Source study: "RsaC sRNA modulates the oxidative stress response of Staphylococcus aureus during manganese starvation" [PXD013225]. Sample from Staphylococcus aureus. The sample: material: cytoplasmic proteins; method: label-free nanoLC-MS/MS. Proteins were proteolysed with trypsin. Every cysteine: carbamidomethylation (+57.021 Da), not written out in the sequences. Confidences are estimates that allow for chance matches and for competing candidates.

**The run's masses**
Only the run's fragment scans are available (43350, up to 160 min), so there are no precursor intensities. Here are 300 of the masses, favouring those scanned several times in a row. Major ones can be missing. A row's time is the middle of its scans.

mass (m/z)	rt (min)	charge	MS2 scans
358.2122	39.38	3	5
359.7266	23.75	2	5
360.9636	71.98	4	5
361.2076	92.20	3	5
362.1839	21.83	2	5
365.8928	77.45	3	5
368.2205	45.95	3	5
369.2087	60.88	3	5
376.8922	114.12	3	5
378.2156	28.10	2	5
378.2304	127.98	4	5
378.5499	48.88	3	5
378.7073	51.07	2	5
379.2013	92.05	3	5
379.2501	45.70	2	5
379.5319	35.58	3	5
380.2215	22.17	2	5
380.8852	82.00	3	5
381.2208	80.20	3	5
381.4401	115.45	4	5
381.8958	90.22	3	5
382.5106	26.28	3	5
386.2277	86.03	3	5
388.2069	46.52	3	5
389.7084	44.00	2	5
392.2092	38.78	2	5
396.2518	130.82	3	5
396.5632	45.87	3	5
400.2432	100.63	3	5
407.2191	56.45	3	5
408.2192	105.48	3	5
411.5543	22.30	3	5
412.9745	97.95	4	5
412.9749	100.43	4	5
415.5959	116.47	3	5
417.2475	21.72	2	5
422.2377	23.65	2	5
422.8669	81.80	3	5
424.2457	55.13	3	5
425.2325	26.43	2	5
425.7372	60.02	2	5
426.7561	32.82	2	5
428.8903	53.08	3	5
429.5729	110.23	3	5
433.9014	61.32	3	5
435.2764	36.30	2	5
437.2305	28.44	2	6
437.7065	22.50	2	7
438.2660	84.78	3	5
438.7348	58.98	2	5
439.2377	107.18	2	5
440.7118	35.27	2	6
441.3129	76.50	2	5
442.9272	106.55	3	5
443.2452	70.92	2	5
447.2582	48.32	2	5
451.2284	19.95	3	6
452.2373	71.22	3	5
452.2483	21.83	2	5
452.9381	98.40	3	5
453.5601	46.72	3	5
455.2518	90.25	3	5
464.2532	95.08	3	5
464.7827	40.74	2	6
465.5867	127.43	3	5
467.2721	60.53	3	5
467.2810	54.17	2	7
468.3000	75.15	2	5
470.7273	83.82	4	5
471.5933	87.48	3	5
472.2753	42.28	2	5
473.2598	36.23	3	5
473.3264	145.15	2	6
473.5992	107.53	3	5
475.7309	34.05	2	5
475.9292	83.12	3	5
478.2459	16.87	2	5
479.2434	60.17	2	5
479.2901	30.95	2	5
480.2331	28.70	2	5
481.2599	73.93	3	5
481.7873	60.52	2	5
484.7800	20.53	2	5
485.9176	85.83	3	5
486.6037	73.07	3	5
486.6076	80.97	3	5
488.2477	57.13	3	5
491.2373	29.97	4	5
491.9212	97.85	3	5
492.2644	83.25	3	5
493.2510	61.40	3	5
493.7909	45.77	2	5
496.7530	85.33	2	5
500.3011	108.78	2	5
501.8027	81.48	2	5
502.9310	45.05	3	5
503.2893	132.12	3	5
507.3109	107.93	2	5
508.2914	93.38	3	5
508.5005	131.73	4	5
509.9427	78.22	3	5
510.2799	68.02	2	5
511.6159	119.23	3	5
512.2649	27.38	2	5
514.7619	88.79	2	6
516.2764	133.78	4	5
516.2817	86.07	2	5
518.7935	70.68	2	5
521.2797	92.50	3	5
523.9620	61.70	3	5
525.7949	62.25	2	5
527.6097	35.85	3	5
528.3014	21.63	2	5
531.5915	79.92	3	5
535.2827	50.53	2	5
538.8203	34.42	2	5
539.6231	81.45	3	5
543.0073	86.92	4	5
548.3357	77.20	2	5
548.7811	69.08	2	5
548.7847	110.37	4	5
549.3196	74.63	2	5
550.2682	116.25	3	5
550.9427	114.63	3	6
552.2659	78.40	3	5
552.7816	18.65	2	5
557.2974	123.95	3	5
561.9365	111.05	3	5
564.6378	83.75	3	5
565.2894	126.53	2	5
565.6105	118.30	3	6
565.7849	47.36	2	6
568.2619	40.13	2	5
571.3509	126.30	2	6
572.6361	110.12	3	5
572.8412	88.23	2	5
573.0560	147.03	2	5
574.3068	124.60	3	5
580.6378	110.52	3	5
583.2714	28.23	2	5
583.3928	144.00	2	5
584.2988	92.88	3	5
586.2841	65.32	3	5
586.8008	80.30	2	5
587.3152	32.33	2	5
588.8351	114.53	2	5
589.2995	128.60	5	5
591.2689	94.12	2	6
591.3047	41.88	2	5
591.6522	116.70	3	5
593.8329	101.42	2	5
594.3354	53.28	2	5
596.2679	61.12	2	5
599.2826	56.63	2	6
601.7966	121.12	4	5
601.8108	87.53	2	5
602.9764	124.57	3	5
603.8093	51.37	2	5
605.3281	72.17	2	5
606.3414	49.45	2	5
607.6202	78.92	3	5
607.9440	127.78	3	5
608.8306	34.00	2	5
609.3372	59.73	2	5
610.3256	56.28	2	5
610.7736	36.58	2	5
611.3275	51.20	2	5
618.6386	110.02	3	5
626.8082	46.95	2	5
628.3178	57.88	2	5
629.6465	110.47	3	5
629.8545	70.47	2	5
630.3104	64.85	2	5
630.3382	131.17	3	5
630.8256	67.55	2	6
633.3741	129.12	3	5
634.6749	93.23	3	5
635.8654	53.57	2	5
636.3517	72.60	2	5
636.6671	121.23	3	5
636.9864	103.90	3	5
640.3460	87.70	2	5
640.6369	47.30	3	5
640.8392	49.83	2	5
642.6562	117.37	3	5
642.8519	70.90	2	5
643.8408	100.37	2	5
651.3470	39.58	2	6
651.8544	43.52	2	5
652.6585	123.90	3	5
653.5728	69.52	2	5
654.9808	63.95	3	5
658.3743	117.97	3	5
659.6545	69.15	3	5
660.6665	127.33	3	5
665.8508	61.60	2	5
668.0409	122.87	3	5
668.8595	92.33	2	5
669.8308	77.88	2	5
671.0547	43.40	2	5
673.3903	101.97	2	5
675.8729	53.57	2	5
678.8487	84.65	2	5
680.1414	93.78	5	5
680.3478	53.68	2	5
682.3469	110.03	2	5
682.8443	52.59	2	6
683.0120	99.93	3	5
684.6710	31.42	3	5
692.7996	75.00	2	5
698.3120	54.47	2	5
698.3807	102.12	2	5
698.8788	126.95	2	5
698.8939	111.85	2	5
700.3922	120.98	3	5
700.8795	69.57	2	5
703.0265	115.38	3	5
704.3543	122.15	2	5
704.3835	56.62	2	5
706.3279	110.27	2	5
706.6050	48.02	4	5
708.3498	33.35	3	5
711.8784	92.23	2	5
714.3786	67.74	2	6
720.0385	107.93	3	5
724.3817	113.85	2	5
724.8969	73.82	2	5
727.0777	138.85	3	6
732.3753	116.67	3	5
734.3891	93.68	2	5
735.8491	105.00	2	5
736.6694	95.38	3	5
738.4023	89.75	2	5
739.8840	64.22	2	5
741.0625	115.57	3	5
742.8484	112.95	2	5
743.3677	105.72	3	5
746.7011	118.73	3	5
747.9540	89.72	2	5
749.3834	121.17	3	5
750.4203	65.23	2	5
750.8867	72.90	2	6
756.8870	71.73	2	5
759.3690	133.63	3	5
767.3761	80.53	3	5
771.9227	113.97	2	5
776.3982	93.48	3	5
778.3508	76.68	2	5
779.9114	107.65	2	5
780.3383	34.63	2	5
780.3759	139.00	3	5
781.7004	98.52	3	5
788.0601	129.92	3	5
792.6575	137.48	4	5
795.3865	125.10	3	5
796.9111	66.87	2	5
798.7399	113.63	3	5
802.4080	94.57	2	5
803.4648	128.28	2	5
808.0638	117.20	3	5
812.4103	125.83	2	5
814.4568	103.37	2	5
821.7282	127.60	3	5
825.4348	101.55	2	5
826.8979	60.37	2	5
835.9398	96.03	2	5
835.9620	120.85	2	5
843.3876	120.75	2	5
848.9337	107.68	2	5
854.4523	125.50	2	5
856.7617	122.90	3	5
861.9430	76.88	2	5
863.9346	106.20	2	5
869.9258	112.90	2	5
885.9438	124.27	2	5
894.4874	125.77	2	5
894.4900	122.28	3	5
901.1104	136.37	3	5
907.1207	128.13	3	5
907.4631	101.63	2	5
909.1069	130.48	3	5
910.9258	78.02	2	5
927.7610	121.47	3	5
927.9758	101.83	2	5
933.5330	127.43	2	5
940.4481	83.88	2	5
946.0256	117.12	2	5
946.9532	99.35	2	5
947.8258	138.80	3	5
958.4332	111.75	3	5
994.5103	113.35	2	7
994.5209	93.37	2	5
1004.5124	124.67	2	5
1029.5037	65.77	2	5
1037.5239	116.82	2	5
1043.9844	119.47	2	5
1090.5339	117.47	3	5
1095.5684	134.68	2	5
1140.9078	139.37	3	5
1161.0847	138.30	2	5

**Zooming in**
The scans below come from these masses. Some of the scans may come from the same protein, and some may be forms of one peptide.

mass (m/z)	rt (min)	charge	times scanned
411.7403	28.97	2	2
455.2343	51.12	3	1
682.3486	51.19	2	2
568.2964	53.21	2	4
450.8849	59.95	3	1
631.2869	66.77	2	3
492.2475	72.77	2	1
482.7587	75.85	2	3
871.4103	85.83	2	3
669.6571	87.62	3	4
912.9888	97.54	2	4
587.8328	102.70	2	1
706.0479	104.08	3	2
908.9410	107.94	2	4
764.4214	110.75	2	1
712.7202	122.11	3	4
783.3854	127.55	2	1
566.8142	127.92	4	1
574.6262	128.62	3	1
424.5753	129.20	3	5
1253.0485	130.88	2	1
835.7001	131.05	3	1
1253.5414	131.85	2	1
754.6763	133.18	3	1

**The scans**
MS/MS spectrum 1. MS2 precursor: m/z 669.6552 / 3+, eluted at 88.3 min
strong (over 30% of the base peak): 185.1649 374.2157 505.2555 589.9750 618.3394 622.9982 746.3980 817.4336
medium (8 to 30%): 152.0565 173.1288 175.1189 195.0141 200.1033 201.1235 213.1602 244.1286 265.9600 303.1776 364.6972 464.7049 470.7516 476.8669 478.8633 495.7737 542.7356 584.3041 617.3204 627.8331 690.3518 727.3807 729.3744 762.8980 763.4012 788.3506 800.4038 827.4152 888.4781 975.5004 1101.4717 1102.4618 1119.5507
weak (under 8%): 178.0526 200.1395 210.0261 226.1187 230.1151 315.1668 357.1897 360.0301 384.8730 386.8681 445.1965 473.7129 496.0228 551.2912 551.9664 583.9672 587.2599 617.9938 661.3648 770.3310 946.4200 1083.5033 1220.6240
Putative peptide: unassigned

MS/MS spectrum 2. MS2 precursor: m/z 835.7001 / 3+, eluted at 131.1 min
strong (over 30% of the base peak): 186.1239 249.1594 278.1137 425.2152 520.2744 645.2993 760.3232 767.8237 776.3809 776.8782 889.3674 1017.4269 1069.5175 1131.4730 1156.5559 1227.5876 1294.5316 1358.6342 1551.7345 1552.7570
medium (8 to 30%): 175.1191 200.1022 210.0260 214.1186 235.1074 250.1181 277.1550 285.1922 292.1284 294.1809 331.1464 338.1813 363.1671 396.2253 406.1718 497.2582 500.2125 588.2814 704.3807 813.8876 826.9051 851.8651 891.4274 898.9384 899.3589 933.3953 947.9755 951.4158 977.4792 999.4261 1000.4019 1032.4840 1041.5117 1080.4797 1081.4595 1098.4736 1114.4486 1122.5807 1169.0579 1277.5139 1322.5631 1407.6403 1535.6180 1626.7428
Putative peptide: LYSDNGVDSFIYNQEDGYSYR
Confidence: near certain, 99%
Protein: Uncharacterized protein (QU38_05810, A0AA40JND5)
Fragment matches: 175.1191: y1, 338.1813: y2, 425.2152: y3, 588.2814: y4, 645.2993: y5, 760.3232: y6, 889.3674: y7, 1017.4269: y8, 1131.4730: y9, 1294.5316: y10, 277.1550: b2, 951.4158: b9, 1098.4736: b10, 999.4261: y8-H2O, 1000.4019: y8-NH3, 500.2125: y8-H2O++, 1114.4486: y9-NH3, 1277.5139: y10-NH3, 933.3953: b9-H2O, 1081.4595: b10-NH3, 249.1594: a2, 235.1074: internal SF, 250.1181: internal YN-CO, 278.1137: internal YN, 406.1718: internal YNQ

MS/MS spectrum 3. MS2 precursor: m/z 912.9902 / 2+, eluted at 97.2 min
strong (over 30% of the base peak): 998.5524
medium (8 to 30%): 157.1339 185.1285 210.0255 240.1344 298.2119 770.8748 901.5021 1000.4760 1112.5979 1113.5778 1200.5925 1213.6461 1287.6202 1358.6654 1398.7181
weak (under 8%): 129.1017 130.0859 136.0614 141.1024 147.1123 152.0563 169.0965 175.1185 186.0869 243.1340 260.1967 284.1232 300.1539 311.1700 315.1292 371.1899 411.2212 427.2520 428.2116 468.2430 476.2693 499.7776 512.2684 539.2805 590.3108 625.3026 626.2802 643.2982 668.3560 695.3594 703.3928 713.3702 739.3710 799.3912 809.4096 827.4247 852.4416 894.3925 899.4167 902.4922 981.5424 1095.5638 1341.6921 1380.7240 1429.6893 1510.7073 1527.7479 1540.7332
Putative peptide: AILEGQTNPPTLNSEIK
Confidence: near certain, 99%
Protein: Uncharacterized protein (QU38_05810, A0AA40JND5)
Fragment matches: 147.1123: y1, 260.1967: y2, 476.2693: y4, 590.3108: y5, 703.3928: y6, 901.5021: y8, 998.5524: y9, 499.7776: y9++, 1112.5979: y10, 1213.6461: y11, 1341.6921: y12, 1398.7181: y13, 1527.7479: y14, 185.1285: b2, 298.2119: b3, 427.2520: b4, 713.3702: b7, 827.4247: b8, 129.1017: y1-H2O, 130.0859: y1-NH3, 981.5424: y9-NH3, 1095.5638: y10-NH3, 1380.7240: y13-H2O, 695.3594: b7-H2O, 809.4096: b8-H2O, 157.1339: a2, 186.0869: internal GQ, 243.1340: internal LE, 300.1539: internal LEG, 315.1292: internal EGQ, 428.2116: internal LEGQ
Probable second peptide in the scan: LDPAAASSITCAGVTTYK (2+), giving 411.2212: y3, 468.2430: b5, 512.2684: y4, 539.2805: b6, 668.3560: y6, 1000.4760: y9, 1200.5925: y11, 1287.6202: y12, 1358.6654: y13, 1429.6893: y14

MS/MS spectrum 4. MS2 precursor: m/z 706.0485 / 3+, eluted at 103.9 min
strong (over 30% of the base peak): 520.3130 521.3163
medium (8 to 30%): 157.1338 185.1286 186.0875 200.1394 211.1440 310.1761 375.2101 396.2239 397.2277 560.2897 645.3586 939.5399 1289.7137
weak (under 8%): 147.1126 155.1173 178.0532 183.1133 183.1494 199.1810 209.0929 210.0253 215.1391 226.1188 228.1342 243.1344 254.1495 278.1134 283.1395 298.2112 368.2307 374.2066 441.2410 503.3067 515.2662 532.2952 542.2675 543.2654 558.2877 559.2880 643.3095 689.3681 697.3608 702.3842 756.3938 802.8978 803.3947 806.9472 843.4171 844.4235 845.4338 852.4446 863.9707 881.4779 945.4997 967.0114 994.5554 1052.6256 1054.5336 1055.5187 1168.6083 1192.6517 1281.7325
Against scan 3, the neutral mass is about 291.16 Da heavier. Shared peaks include that scan's b2, b3 and y1. Shifted by that mass, divided by the ion's charge: that scan's y5 to 881.4779 (y7 here), y6 to 994.5554 (y8 here), y8 to 1192.6517 (y10 here), y9 to 1289.7137 (y11 here), y9++ to 645.3586 (y11++ here).
Putative peptide: AILEGQTNPPTLNSEIKYK
Confidence: near certain, 99%
Protein: Uncharacterized protein (QU38_05810, A0AA40JND5)
Fragment matches: 147.1126: y1, 310.1761: y2, 881.4779: y7, 441.2410: y7++, 994.5554: y8, 1192.6517: y10, 1289.7137: y11, 645.3586: y11++, 702.3842: y12++, 845.4338: y15++, 185.1286: b2, 298.2112: b3, 375.2101: y6-H2O++, 157.1338: a2

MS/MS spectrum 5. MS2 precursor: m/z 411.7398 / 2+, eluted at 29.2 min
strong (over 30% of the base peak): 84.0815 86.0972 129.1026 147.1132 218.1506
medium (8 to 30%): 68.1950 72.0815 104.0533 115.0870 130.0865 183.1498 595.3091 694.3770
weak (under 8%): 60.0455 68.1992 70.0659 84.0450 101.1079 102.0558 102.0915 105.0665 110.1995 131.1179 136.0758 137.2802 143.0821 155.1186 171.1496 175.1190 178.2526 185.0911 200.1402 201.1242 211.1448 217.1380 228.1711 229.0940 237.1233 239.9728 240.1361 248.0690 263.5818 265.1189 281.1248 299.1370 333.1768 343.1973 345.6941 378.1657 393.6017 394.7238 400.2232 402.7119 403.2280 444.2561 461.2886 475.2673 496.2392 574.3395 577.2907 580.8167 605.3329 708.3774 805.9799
Putative peptide: KVVYDAK
Confidence: near certain, 99%
Protein: DNA polymerase I (polA, A0AB74Q1J9)
Fragment matches: 147.1132: y1, 218.1506: y2, 333.1768: y3, 496.2392: y4, 595.3091: y5, 694.3770: y6, 228.1711: b2, 605.3329: b5, 129.1026: y1-H2O, 130.0865: y1-NH3, 200.1402: y2-H2O, 201.1242: y2-NH3, 211.1448: b2-NH3, 101.1079: a1, 403.2280: p-NH3++, 378.1657: internal VYD, 72.0815: imm V, 84.0815: imm K-NH3, 136.0758: imm Y

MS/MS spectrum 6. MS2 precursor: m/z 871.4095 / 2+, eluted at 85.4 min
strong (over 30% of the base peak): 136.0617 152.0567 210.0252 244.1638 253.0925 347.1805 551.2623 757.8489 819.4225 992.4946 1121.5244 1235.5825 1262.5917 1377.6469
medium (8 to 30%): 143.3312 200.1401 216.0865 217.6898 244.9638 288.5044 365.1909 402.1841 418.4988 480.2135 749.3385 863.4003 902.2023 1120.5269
Putative peptide: NIHDAAGEDFNINSPK
Confidence: very likely, 90%
Protein: DNA polymerase I (polA, A0AB74Q1J9)
Fragment matches: 244.1638: y2, 819.4225: y7, 1120.5269: y10, 1262.5917: y12, 1377.6469: y13, 757.8489: y14++, 365.1909: b3, 480.2135: b4, 551.2623: b5, 749.3385: y14-NH3++, 347.1805: b3-H2O, 200.1401: a2, 253.0925: internal HD, 1121.5244: y10 M+1

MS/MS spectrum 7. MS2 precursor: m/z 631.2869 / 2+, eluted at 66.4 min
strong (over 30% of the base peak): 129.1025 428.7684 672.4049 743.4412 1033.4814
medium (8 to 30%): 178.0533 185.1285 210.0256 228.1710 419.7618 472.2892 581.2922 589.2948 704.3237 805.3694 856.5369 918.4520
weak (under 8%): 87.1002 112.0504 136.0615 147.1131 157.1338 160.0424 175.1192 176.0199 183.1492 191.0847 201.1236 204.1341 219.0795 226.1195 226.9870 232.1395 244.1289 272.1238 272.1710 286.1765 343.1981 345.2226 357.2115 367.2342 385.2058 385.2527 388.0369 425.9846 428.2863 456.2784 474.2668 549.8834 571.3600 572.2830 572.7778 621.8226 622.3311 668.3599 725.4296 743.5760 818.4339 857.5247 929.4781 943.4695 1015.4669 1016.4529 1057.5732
Putative peptide: no reliable match
Seems to contain ions of: VKDLTDDELGR (2+), giving 175.1192: y1, 228.1710: b2, 232.1395: y2, 343.1981: b3, 345.2226: y3, 456.2784: b4, 474.2668: y4, 589.2948: y5, 704.3237: y6, 805.3694: y7, 918.4520: y8, 1033.4814: y9

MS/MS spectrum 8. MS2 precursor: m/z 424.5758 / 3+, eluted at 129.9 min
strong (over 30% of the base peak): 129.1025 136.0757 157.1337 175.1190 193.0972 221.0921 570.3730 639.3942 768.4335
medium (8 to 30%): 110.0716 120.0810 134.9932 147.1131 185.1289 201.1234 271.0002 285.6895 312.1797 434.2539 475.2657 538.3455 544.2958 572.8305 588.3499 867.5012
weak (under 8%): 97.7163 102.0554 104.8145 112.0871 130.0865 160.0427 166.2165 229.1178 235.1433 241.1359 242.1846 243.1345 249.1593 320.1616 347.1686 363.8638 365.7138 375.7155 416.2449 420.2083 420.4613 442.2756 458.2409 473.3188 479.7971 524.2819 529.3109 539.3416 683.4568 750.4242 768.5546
Putative peptide: ALGYVETLLHR
Confidence: near certain, 99%
Protein: DNA polymerase I (polA, A0AB74Q1J9)
Fragment matches: 175.1190: y1, 312.1797: y2, 538.3455: y4, 639.3942: y5, 768.4335: y6, 867.5012: y7, 434.2539: y7++, 544.2958: y9++, 185.1289: b2, 750.4242: y6-H2O, 375.7155: y6-H2O++, 157.1337: a2, 193.0972: internal GY-CO, 201.1234: internal VE-CO, 221.0921: internal GY, 229.1178: internal VE, 320.1616: internal GYV, 102.0554: imm E, 110.0716: imm H, 112.0871: imm R-NH3, 136.0757: imm Y

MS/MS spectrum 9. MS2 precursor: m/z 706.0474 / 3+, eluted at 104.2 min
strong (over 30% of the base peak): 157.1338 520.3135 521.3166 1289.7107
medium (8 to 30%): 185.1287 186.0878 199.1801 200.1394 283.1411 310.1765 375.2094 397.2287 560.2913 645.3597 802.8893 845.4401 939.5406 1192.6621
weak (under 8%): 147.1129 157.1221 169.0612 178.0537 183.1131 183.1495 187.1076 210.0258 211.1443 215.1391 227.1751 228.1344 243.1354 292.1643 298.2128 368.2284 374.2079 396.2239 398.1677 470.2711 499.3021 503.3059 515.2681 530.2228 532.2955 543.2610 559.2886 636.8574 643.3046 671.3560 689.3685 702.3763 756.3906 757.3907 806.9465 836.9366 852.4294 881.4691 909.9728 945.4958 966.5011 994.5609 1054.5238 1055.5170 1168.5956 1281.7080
The same precursor as scan 4 and at about the same time. Recurring here: scan 4's y2, y7, y8, y10, y11, y11++, y12++ and y15++.
Putative peptide: AILEGQTNPPTLNSEIKYK
Confidence: near certain, 99%
Protein: Uncharacterized protein (QU38_05810, A0AA40JND5)
Fragment matches: 147.1129: y1, 310.1765: y2, 881.4691: y7, 994.5609: y8, 1192.6621: y10, 1289.7107: y11, 645.3597: y11++, 702.3763: y12++, 845.4401: y15++, 909.9728: y16++, 966.5011: y17++, 185.1287: b2, 298.2128: b3, 292.1643: y2-H2O, 375.2094: y6-H2O++, 636.8574: y11-NH3++, 836.9366: y15-NH3++, 157.1338: a2

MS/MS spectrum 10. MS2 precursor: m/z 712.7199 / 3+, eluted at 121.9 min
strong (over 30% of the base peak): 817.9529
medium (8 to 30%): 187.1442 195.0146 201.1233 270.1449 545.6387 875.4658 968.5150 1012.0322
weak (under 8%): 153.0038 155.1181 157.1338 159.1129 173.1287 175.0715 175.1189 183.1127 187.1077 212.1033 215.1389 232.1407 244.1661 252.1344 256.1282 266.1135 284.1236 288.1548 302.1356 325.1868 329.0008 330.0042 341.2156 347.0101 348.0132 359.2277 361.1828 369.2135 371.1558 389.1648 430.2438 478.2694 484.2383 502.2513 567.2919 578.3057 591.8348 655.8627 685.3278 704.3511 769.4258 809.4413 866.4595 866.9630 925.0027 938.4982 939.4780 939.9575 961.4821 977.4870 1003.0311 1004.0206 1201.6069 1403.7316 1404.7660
Putative peptide: LSSVDPNLQNIPVRLEEGR
Confidence: near certain, 99%
Protein: DNA polymerase I (polA, A0AB74Q1J9)
Fragment matches: 175.1189: y1, 232.1407: y2, 361.1828: y3, 478.2694: y8++, 591.8348: y10++, 655.8627: y11++, 769.4258: y13++, 817.9529: y14++, 875.4658: y15++, 925.0027: y16++, 968.5150: y17++, 1012.0322: y18++, 201.1233: b2, 288.1548: b3, 502.2513: b5, 938.4982: y8-NH3, 809.4413: y14-NH3++, 866.4595: y15-H2O++, 1003.0311: y18-H2O++, 183.1127: b2-H2O, 270.1449: b3-H2O, 369.2135: b4-H2O, 484.2383: b5-H2O, 173.1287: a2, 159.1129: internal SV-CO, 175.0715: internal SS, 187.1077: internal SV, 212.1033: internal PN, 284.1236: internal SVD-H2O, 302.1356: internal SVD, 325.1868: internal PNL, 389.1648: internal SSVD, 567.2919: internal PNLQN, 866.9630: y15-H2O++ M+1

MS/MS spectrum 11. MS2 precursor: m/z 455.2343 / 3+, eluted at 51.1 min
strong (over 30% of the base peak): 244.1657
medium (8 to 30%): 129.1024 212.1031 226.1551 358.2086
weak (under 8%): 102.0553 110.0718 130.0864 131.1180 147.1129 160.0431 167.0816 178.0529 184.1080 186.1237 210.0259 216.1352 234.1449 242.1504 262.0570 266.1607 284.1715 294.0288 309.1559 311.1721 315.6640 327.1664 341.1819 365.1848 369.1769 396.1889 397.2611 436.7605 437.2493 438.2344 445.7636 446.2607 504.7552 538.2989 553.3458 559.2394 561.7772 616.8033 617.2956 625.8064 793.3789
Putative peptide: LQNSKEDALMSK
Confidence: very likely, 90%
Protein: DNA polymerase I (polA, A0AB74Q1J9)
Fragment matches: 147.1129: y1, 234.1449: y2, 365.1848: y3, 793.3789: y7, 504.7552: y9++, 561.7772: y10++, 625.8064: y11++, 242.1504: b2, 129.1024: y1-H2O, 130.0864: y1-NH3, 216.1352: y2-H2O, 616.8033: y11-H2O++, 617.2956: y11-NH3++, 102.0553: imm E

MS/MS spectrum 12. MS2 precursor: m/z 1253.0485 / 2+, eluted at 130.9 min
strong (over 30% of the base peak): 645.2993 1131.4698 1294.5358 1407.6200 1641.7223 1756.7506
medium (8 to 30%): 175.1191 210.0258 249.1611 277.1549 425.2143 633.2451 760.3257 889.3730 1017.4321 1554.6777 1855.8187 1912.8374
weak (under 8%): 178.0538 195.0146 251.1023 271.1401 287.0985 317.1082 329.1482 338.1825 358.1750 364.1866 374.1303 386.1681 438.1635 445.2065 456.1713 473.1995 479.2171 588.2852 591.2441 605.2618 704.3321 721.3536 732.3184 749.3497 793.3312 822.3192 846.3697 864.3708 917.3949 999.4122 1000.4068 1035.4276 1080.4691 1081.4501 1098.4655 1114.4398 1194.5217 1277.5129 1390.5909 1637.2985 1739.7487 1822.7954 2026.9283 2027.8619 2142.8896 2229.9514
The same neutral mass as scan 2, at another charge and at about the same time. Shared peaks include that scan's y3, y4, y5, y6, y7, y8, y9 and y10.
Putative peptide: LYSDNGVDSFIYNQEDGYSYR
Confidence: near certain, 99%
Protein: Uncharacterized protein (QU38_05810, A0AA40JND5)
Fragment matches: 175.1191: y1, 338.1825: y2, 425.2143: y3, 588.2852: y4, 645.2993: y5, 760.3257: y6, 889.3730: y7, 1017.4321: y8, 1131.4698: y9, 1294.5358: y10, 1407.6200: y11, 1554.6777: y12, 1641.7223: y13, 1756.7506: y14, 1855.8187: y15, 1912.8374: y16, 277.1549: b2, 364.1866: b3, 479.2171: b4, 749.3497: b7, 864.3708: b8, 1098.4655: b10, 999.4122: y8-H2O, 1000.4068: y8-NH3, 1114.4398: y9-NH3, 1277.5129: y10-NH3, 1390.5909: y11-NH3, 633.2451: b6-NH3, 732.3184: b7-NH3, 846.3697: b8-H2O, 1080.4691: b10-H2O, 1081.4501: b10-NH3, 1194.5217: b11-NH3, 249.1611: a2, 721.3536: a7, 251.1023: internal YS, 271.1401: internal NGV, 287.0985: internal DNG, 317.1082: internal SDN, 374.1303: internal SDNG, 386.1681: internal DNGV

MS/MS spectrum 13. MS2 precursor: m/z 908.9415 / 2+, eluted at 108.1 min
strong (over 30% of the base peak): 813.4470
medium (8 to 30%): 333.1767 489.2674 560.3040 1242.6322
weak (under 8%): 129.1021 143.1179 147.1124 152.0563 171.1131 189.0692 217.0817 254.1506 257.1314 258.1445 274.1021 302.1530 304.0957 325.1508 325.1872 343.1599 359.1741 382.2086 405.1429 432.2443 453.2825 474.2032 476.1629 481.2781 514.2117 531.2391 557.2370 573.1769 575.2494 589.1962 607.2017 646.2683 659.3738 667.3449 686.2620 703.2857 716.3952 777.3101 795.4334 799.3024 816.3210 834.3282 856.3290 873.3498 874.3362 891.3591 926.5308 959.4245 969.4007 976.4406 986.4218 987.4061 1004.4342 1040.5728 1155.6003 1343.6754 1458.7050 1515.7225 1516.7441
Putative peptide: GLMGDTSDNIPGVAGVGEK
Confidence: near certain, 99%
Protein: DNA polymerase I (polA, A0AB74Q1J9)
Fragment matches: 147.1124: y1, 333.1767: y3, 432.2443: y4, 489.2674: y5, 560.3040: y6, 659.3738: y7, 716.3952: y8, 813.4470: y9, 926.5308: y10, 1040.5728: y11, 1155.6003: y12, 1242.6322: y13, 1343.6754: y14, 1458.7050: y15, 1515.7225: y16, 171.1131: b2, 302.1530: b3, 359.1741: b4, 474.2032: b5, 575.2494: b6, 777.3101: b8, 891.3591: b9, 1004.4342: b10, 129.1021: y1-H2O, 258.1445: y2-H2O, 795.4334: y9-H2O, 557.2370: b6-H2O, 986.4218: b10-H2O, 987.4061: b10-NH3, 143.1179: a2, 976.4406: a10, 189.0692: internal MG, 217.0817: internal DT, 254.1506: internal PGV, 274.1021: internal GDT, 304.0957: internal MGD, 325.1872: internal NIP, 343.1599: internal DNI, 382.2086: internal NIPG, 405.1429: internal MGDT, 481.2781: internal PGVAGV

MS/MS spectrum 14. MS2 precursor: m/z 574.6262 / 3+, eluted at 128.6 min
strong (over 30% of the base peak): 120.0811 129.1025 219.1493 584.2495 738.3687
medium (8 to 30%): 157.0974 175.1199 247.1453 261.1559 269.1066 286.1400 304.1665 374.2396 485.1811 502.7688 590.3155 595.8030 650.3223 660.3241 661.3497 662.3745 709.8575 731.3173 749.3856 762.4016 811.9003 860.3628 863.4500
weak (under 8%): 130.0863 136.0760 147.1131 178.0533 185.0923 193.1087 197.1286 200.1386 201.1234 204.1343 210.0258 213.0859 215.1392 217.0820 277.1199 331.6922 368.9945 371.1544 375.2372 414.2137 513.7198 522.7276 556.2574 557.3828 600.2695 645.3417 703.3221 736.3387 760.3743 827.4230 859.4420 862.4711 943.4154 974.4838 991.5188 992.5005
Putative peptide: VFGVEADQVDSLMRR
Confidence: near certain, 99%
Protein: DNA polymerase I (polA, A0AB74Q1J9)
Fragment matches: 175.1199: y1, 662.3745: y5, 331.6922: y5++, 502.7688: y8++, 595.8030: y10++, 660.3241: y11++, 709.8575: y12++, 738.3687: y13++, 811.9003: y14++, 247.1453: b2, 304.1665: b3, 760.3743: y6-NH3, 859.4420: y7-NH3, 219.1493: a2, 129.1025: internal GV-CO, 157.0974: internal GV, 201.1234: internal SL, 286.1400: internal GVE, 120.0811: imm F
Probable second peptide in the scan: HMTDVFETTASELGGK (3+), giving 147.1131: y1, 204.1343: y2, 261.1559: y3, 269.1066: b2, 374.2396: y4, 485.1811: b4, 584.2495: b5, 590.3155: y6, 661.3497: y7, 731.3173: b6, 762.4016: y8, 860.3628: b7, 863.4500: y9

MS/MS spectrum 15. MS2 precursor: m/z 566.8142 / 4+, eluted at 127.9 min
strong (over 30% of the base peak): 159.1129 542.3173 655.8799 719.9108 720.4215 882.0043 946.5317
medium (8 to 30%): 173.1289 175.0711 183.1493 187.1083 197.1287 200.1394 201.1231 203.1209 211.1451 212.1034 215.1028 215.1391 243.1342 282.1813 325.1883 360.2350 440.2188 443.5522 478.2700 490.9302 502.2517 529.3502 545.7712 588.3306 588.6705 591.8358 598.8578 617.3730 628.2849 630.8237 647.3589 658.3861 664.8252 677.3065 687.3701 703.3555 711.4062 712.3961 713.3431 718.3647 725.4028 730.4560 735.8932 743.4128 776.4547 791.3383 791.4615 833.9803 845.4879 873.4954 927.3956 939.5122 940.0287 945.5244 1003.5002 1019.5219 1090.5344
Compared with scan 10, the neutral mass is about 128.09 Da heavier. Recurring here: that scan's b2 and b5. Shifted by that mass, divided by the ion's charge: scan 10's y2 to 360.2350 (y3 here), y8++ to 542.3173 (y9++ here), y10++ to 655.8799 (y11++ here), y11++ to 719.9108 (y12++ here), y14++ to 882.0043 (y15++ here).
Putative peptide: LSSVDPNLQNIPVRLEEGRK
Confidence: very likely, 90%
Protein: DNA polymerase I (polA, A0AB74Q1J9)
Fragment matches: 360.2350: y3, 542.3173: y9++, 598.8578: y10++, 655.8799: y11++, 719.9108: y12++, 776.4547: y13++, 882.0043: y15++, 588.3306: y15+++, 939.5122: y16++, 201.1231: b2, 502.2517: b5, 713.3431: b7, 647.3589: y11-NH3++, 873.4954: y15-NH3++, 173.1289: a2, 325.1883: internal PNL, 588.6705: y15+++ M+1

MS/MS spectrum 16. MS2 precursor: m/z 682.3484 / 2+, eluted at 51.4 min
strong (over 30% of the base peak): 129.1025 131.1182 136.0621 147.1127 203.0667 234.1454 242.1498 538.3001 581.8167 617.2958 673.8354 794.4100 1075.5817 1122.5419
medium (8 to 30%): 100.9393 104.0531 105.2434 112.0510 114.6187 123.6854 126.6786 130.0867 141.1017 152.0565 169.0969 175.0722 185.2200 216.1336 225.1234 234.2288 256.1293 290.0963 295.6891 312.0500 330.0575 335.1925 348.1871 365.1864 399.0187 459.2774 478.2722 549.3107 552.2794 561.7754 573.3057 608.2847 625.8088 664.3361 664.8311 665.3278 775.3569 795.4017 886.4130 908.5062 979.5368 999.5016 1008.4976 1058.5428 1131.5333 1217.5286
Same neutral mass as scan 11, at another charge and at about the same time. Recurring here: that scan's b2, y1, y2, y3, y10++ and y11++.
Putative peptide: LQNSKEDALMSK
Confidence: near certain, 99%
Protein: DNA polymerase I (polA, A0AB74Q1J9)
Fragment matches: 147.1127: y1, 234.1454: y2, 365.1864: y3, 478.2722: y4, 549.3107: y5, 664.3361: y6, 1008.4976: y9, 1122.5419: y10, 561.7754: y10++, 625.8088: y11++, 242.1498: b2, 886.4130: b8, 999.5016: b9, 129.1025: y1-H2O, 130.0867: y1-NH3, 216.1336: y2-H2O, 775.3569: y7-H2O, 617.2958: y11-NH3++, 225.1234: b2-NH3, 673.8354: p-NH3++, 104.0531: imm M
Probable second peptide in the scan: SDSPALNKGFNSK (2+), giving 203.0667: b2, 290.0963: b3, 348.1871: y3, 552.2794: y5, 794.4100: y7, 1075.5817: y10

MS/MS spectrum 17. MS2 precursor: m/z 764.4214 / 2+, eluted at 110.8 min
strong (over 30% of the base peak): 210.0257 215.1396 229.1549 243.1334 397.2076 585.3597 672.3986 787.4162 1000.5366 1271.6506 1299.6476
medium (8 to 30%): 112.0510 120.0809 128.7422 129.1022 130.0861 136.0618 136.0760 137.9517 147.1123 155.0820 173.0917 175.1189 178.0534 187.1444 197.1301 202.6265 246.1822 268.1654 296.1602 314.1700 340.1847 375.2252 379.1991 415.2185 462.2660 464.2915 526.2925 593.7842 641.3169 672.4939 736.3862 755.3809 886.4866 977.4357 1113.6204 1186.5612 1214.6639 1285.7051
Putative peptide: ELATINVDSPIEVK
Confidence: very likely, 90%
Protein: DNA polymerase I (polA, A0AB74Q1J9)
Fragment matches: 147.1123: y1, 246.1822: y2, 375.2252: y3, 585.3597: y5, 672.3986: y6, 787.4162: y7, 886.4866: y8, 1000.5366: y9, 1113.6204: y10, 1214.6639: y11, 1285.7051: y12, 243.1334: b2, 314.1700: b3, 415.2185: b4, 129.1022: y1-H2O, 130.0861: y1-NH3, 229.1549: y2-NH3, 296.1602: b3-H2O, 397.2076: b4-H2O, 215.1396: a2, 155.0820: internal AT-H2O, 173.0917: internal AT, 340.1847: internal PIE

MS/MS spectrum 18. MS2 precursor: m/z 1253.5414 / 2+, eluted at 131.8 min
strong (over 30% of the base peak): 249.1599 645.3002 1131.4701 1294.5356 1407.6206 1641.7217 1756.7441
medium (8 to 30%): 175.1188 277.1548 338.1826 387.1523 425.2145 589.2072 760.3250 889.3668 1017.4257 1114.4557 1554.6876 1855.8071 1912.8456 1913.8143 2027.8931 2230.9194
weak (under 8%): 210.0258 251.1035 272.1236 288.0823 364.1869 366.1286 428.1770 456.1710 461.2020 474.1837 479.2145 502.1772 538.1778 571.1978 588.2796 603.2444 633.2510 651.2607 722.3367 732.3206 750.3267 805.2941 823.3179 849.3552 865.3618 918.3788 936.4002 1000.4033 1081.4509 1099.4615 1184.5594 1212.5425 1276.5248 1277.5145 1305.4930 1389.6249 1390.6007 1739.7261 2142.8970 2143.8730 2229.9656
Relative to scan 12, the neutral mass is about 0.99 Da heavier. Shared peaks include scan 12's y9, y10, y11, y12, y13, y14, y15 and y16. Moved by the same mass: scan 12's b7 to 750.3267, b8 to 865.3618, b10 to 1099.4615.
Putative peptide: LYSDN(+0.98)GVDSFIYNQEDGYSYR
Confidence: very likely, 95%
Protein: Uncharacterized protein (QU38_05810, A0AA40JND5)
Fragment matches: 175.1188: y1, 338.1826: y2, 425.2145: y3, 588.2796: y4, 645.3002: y5, 760.3250: y6, 889.3668: y7, 1017.4257: y8, 1131.4701: y9, 1294.5356: y10, 1407.6206: y11, 1554.6876: y12, 1641.7217: y13, 1756.7441: y14, 1855.8071: y15, 1912.8456: y16, 2142.8970: y18, 277.1548: b2, 364.1869: b3, 479.2145: b4, 651.2607: b6, 750.3267: b7, 865.3618: b8, 1099.4615: b10, 1212.5425: b11, 1000.4033: y8-NH3, 1114.4557: y9-NH3, 1276.5248: y10-H2O, 1277.5145: y10-NH3, 1390.6007: y11-NH3, 1739.7261: y14-NH3, 461.2020: b4-H2O, 633.2510: b6-H2O, 732.3206: b7-H2O, 1081.4509: b10-H2O, 249.1599: a2, 722.3367: a7, 251.1035: internal YS, 272.1236: internal N(+0.98)GV, 288.0823: internal DN(+0.98)G, 366.1286: internal YSD, 387.1523: internal DN(+0.98)GV

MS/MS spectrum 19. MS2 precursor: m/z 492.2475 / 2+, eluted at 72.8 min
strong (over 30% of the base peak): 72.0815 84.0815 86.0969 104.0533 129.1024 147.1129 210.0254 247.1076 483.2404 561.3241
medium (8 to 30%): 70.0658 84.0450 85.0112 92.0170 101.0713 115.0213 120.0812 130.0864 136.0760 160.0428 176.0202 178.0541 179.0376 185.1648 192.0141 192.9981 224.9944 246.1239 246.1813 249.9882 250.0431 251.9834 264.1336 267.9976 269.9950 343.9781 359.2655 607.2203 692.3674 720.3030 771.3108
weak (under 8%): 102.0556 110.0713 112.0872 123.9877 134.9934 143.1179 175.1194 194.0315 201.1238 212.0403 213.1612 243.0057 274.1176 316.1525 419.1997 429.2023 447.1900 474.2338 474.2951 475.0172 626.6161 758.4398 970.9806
Putative peptide: QYMSDIVK
Confidence: near certain, 99%
Protein: DNA polymerase I (polA, A0AB74Q1J9)
Fragment matches: 147.1129: y1, 246.1813: y2, 359.2655: y3, 474.2951: y4, 561.3241: y5, 692.3674: y6, 129.1024: y1-H2O, 130.0864: y1-NH3, 274.1176: b2-H2O, 607.2203: b5-H2O, 720.3030: b6-H2O, 101.0713: a1, 264.1336: a2, 483.2404: p-H2O++, 316.1525: internal SDI, 447.1900: internal MSDI, 72.0815: imm V, 84.0450: imm Q-NH3, 84.0815: imm K-NH3, 86.0969: imm L/I, 104.0533: imm M, 136.0760: imm Y

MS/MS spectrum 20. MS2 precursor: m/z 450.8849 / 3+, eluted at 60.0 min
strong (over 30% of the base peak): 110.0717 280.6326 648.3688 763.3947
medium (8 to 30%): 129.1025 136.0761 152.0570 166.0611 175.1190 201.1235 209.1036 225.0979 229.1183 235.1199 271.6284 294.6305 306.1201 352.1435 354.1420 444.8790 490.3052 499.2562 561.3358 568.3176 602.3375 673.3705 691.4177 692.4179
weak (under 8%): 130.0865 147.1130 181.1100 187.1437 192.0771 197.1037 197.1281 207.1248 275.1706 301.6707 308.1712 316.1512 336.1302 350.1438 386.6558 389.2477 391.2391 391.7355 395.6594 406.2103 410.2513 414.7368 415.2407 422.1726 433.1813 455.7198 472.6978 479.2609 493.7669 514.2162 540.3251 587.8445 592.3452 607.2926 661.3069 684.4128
Putative peptide: HSEPHDSATTIR
Confidence: near certain, 99%
Protein: Uncharacterized protein (QU38_05810, A0AA40JND5)
Fragment matches: 175.1190: y1, 389.2477: y3, 561.3358: y5, 648.3688: y6, 763.3947: y7, 499.2562: y9++, 607.2926: y11++, 225.0979: b2, 354.1420: b3, 294.6305: b5++, 352.1435: b6++, 395.6594: b7++, 336.1302: b3-H2O, 433.1813: b4-H2O, 386.6558: b7-H2O++, 422.1726: b8-H2O++, 472.6978: b9-H2O++, 197.1037: a2, 444.8790: p-H2O+++, 207.1248: internal PH-CO, 235.1199: internal PH, 350.1438: internal PHD, 110.0717: imm H

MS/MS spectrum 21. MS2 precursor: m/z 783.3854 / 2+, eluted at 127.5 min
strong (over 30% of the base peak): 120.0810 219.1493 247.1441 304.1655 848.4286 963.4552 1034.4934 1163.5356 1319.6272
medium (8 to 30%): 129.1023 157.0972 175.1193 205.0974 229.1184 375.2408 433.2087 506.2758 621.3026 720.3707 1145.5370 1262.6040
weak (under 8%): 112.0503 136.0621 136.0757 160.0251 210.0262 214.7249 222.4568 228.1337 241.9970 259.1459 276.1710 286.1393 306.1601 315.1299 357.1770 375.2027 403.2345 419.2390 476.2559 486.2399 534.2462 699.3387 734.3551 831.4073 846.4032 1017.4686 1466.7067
Relative to scan 14, the neutral mass is about 156.10 Da lighter. The peaks in common include scan 14's b2, b3 and y1. Moved by the same mass: that scan's y5 to 506.2758 (y4 here).
Putative peptide: VFGVEADQVDSLMR
Confidence: near certain, 99%
Protein: DNA polymerase I (polA, A0AB74Q1J9)
Fragment matches: 175.1193: y1, 306.1601: y2, 419.2390: y3, 506.2758: y4, 621.3026: y5, 720.3707: y6, 848.4286: y7, 963.4552: y8, 1034.4934: y9, 1163.5356: y10, 1262.6040: y11, 1319.6272: y12, 1466.7067: y13, 247.1441: b2, 304.1655: b3, 403.2345: b4, 846.4032: b8, 831.4073: y7-NH3, 1017.4686: y9-NH3, 219.1493: a2, 276.1710: a3, 375.2408: a4, 129.1023: internal GV-CO, 157.0972: internal GV, 205.0974: internal FG, 228.1337: internal QV, 229.1184: internal VE, 286.1393: internal GVE, 315.1299: internal ADQ, 357.1770: internal GVEA, 433.2087: internal FGVE, 120.0810: imm F

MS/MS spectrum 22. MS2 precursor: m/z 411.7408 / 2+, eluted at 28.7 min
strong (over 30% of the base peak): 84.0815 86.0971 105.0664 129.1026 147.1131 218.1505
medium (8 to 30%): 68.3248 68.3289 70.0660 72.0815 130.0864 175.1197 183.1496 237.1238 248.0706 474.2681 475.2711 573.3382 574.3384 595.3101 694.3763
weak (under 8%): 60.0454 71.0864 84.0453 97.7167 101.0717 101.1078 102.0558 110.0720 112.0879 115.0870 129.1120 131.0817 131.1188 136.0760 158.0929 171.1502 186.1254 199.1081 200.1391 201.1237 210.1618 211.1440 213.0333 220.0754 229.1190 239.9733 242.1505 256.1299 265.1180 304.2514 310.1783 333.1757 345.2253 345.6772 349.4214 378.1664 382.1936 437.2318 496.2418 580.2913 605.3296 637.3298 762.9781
The same precursor as scan 5. Recurring here: that scan's b5, y1, y2, y3, y4, y5 and y6.
Putative peptide: KVVYDAK
Confidence: near certain, 99%
Protein: DNA polymerase I (polA, A0AB74Q1J9)
Fragment matches: 147.1131: y1, 218.1505: y2, 333.1757: y3, 496.2418: y4, 595.3101: y5, 694.3763: y6, 605.3296: b5, 129.1026: y1-H2O, 130.0864: y1-NH3, 200.1391: y2-H2O, 201.1237: y2-NH3, 210.1618: b2-H2O, 211.1440: b2-NH3, 101.1078: a1, 378.1664: internal VYD, 72.0815: imm V, 84.0815: imm K-NH3, 136.0760: imm Y

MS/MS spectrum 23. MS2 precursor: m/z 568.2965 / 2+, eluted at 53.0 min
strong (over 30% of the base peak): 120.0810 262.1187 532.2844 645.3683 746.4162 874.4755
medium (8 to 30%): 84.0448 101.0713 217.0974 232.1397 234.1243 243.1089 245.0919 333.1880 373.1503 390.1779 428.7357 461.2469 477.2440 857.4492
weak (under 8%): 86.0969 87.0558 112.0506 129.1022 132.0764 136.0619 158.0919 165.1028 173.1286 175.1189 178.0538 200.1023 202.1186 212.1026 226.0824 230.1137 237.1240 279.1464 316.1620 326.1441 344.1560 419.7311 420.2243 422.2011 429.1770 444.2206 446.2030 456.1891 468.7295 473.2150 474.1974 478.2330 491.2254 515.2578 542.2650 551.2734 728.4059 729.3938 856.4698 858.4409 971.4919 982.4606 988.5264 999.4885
Putative peptide: FNQTLAQTGR
Confidence: near certain, 99%
Protein: DNA polymerase I (polA, A0AB74Q1J9)
Fragment matches: 175.1189: y1, 232.1397: y2, 333.1880: y3, 461.2469: y4, 532.2844: y5, 645.3683: y6, 746.4162: y7, 874.4755: y8, 988.5264: y9, 262.1187: b2, 390.1779: b3, 491.2254: b4, 158.0919: y1-NH3, 316.1620: y3-NH3, 444.2206: y4-NH3, 515.2578: y5-NH3, 728.4059: y7-H2O, 729.3938: y7-NH3, 856.4698: y8-H2O, 857.4492: y8-NH3, 428.7357: y8-H2O++, 971.4919: y9-NH3, 245.0919: b2-NH3, 373.1503: b3-NH3, 473.2150: b4-H2O, 474.1974: b4-NH3, 234.1243: a2, 200.1023: internal AQ, 202.1186: internal QT-CO, 212.1026: internal QT-H2O, 230.1137: internal QT, 243.1089: internal NQ, 326.1441: internal NQT-H2O, 344.1560: internal NQT, 84.0448: imm Q-NH3, 86.0969: imm L/I, 87.0558: imm N, 101.0713: imm Q, 120.0810: imm F

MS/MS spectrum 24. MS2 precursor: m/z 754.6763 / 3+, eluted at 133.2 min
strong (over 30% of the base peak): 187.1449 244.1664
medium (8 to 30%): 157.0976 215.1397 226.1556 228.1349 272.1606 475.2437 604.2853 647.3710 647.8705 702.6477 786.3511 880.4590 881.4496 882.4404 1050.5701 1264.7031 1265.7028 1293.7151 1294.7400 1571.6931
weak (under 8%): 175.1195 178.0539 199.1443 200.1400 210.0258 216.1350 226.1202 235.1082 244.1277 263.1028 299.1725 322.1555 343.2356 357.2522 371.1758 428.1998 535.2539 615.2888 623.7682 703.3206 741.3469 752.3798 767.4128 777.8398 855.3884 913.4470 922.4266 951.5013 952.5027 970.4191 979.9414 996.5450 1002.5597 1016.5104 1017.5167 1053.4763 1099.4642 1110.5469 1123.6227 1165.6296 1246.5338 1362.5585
Putative peptide: GVFDGSKPIDFEDNHEWNR
Confidence: near certain, 99%
Protein: Uncharacterized protein (QU38_05810, A0AA40JND5)
Fragment matches: 175.1195: y1, 475.2437: y3, 604.2853: y4, 741.3469: y5, 371.1758: y5++, 855.3884: y6, 428.1998: y6++, 970.4191: y7, 1099.4642: y8, 1246.5338: y9, 623.7682: y9++, 1571.6931: y12, 786.3511: y12++, 922.4266: y15++, 979.9414: y16++, 1053.4763: y17++, 702.6477: y17+++, 157.0976: b2, 1016.5104: b10, 777.8398: y12-NH3++

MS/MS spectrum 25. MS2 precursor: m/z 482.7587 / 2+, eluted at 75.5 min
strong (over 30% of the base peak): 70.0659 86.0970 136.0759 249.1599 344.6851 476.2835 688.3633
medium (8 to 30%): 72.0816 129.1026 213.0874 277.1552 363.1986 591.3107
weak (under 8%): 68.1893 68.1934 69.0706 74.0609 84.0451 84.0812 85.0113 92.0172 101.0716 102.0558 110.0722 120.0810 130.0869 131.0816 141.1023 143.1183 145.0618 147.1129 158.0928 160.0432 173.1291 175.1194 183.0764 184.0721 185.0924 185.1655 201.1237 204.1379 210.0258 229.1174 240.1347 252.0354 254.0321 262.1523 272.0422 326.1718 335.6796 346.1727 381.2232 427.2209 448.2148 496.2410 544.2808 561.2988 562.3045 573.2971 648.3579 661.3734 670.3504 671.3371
Putative peptide: YIPDITSR
Confidence: near certain, 99%
Protein: DNA polymerase I (polA, A0AB74Q1J9)
Fragment matches: 175.1194: y1, 262.1523: y2, 363.1986: y3, 476.2835: y4, 591.3107: y5, 688.3633: y6, 344.6851: y6++, 277.1552: b2, 158.0928: y1-NH3, 346.1727: y3-NH3, 573.2971: y5-H2O, 670.3504: y6-H2O, 671.3371: y6-NH3, 335.6796: y6-H2O++, 249.1599: a2, 185.0924: internal PD-CO, 201.1237: internal DI-CO, 213.0874: internal PD, 229.1174: internal DI, 326.1718: internal IPD, 427.2209: internal PDIT, 70.0659: imm P, 74.0609: imm T, 86.0970: imm L/I, 136.0759: imm Y

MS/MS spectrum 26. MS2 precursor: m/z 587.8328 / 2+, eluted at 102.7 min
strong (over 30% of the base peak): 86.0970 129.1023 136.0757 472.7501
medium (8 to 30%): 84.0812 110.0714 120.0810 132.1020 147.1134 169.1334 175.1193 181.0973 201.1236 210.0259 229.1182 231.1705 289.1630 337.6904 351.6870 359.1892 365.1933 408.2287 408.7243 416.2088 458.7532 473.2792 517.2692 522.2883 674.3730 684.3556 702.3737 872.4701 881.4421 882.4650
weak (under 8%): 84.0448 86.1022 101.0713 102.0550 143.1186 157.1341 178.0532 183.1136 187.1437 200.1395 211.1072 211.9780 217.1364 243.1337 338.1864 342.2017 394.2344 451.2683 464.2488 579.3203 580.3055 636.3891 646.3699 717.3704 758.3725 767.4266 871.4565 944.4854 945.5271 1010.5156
Putative peptide: INHVTHIEVI
Confidence: very likely, 95%
Protein: Uncharacterized protein (QU38_05810, A0AA40JND5)
Fragment matches: 132.1020: y1, 231.1705: y2, 365.1933: b3, 702.3737: b6, 351.6870: b6++, 408.2287: b7++, 944.4854: b8, 472.7501: b8++, 522.2883: b9++, 342.2017: y3-H2O, 211.1072: b2-NH3, 684.3556: b6-H2O, 200.1395: a2, 674.3730: a6, 579.3203: p-NH3++, 451.2683: internal VTHI, 84.0448: imm E-H2O, 86.0970: imm L/I, 102.0550: imm E, 110.0714: imm H

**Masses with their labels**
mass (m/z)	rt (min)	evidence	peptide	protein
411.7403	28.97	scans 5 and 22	KVVYDAK	polA
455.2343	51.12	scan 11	LQNSKEDALMSK	polA
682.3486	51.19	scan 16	LQNSKEDALMSK	polA
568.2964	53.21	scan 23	FNQTLAQTGR	polA
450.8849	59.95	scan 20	HSEPHDSATTIR	Uncharacterized protein (A0AA40JND5)
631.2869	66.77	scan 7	not assigned	-
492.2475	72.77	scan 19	QYMSDIVK	polA
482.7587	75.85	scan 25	YIPDITSR	polA
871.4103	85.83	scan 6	NIHDAAGEDFNINSPK	polA
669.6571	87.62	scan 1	not assigned	-
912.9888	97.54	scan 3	AILEGQTNPPTLNSEIK	Uncharacterized protein (A0AA40JND5)
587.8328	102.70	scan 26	INHVTHIEVI	Uncharacterized protein (A0AA40JND5)
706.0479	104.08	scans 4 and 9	AILEGQTNPPTLNSEIKYK	Uncharacterized protein (A0AA40JND5)
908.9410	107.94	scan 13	GLMGDTSDNIPGVAGVGEK	polA
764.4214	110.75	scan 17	ELATINVDSPIEVK	polA
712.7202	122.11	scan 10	LSSVDPNLQNIPVRLEEGR	polA
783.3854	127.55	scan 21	VFGVEADQVDSLMR	polA
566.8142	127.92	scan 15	LSSVDPNLQNIPVRLEEGRK	polA
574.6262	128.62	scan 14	VFGVEADQVDSLMRR	polA
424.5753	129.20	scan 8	ALGYVETLLHR	polA
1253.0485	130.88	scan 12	LYSDNGVDSFIYNQEDGYSYR	Uncharacterized protein (A0AA40JND5)
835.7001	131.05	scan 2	LYSDNGVDSFIYNQEDGYSYR	Uncharacterized protein (A0AA40JND5)
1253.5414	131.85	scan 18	LYSDN(+0.98)GVDSFIYNQEDGYSYR	Uncharacterized protein (A0AA40JND5)
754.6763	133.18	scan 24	GVFDGSKPIDFEDNHEWNR	Uncharacterized protein (A0AA40JND5)

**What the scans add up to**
- Scans 2, 3, 4, 9, 12, 18, 20, 24 and 26: 6 peptides of Uncharacterized protein (QU38_05810, A0AA40JND5). These scans cover residues 34-71, 90-101 and 130-160 of its 160 residues.
- Scans 5, 6, 8, 10, 11, 13, 14, 15, 16, 17, 19, 21, 22, 23 and 25: 13 peptides of DNA polymerase I (polA, A0AB74Q1J9). These scans cover residues 181-199, 230-255, 369-375, 518-533, 606-635, 689-703, 748-755, 759-769 and 772-779 of its 876 residues.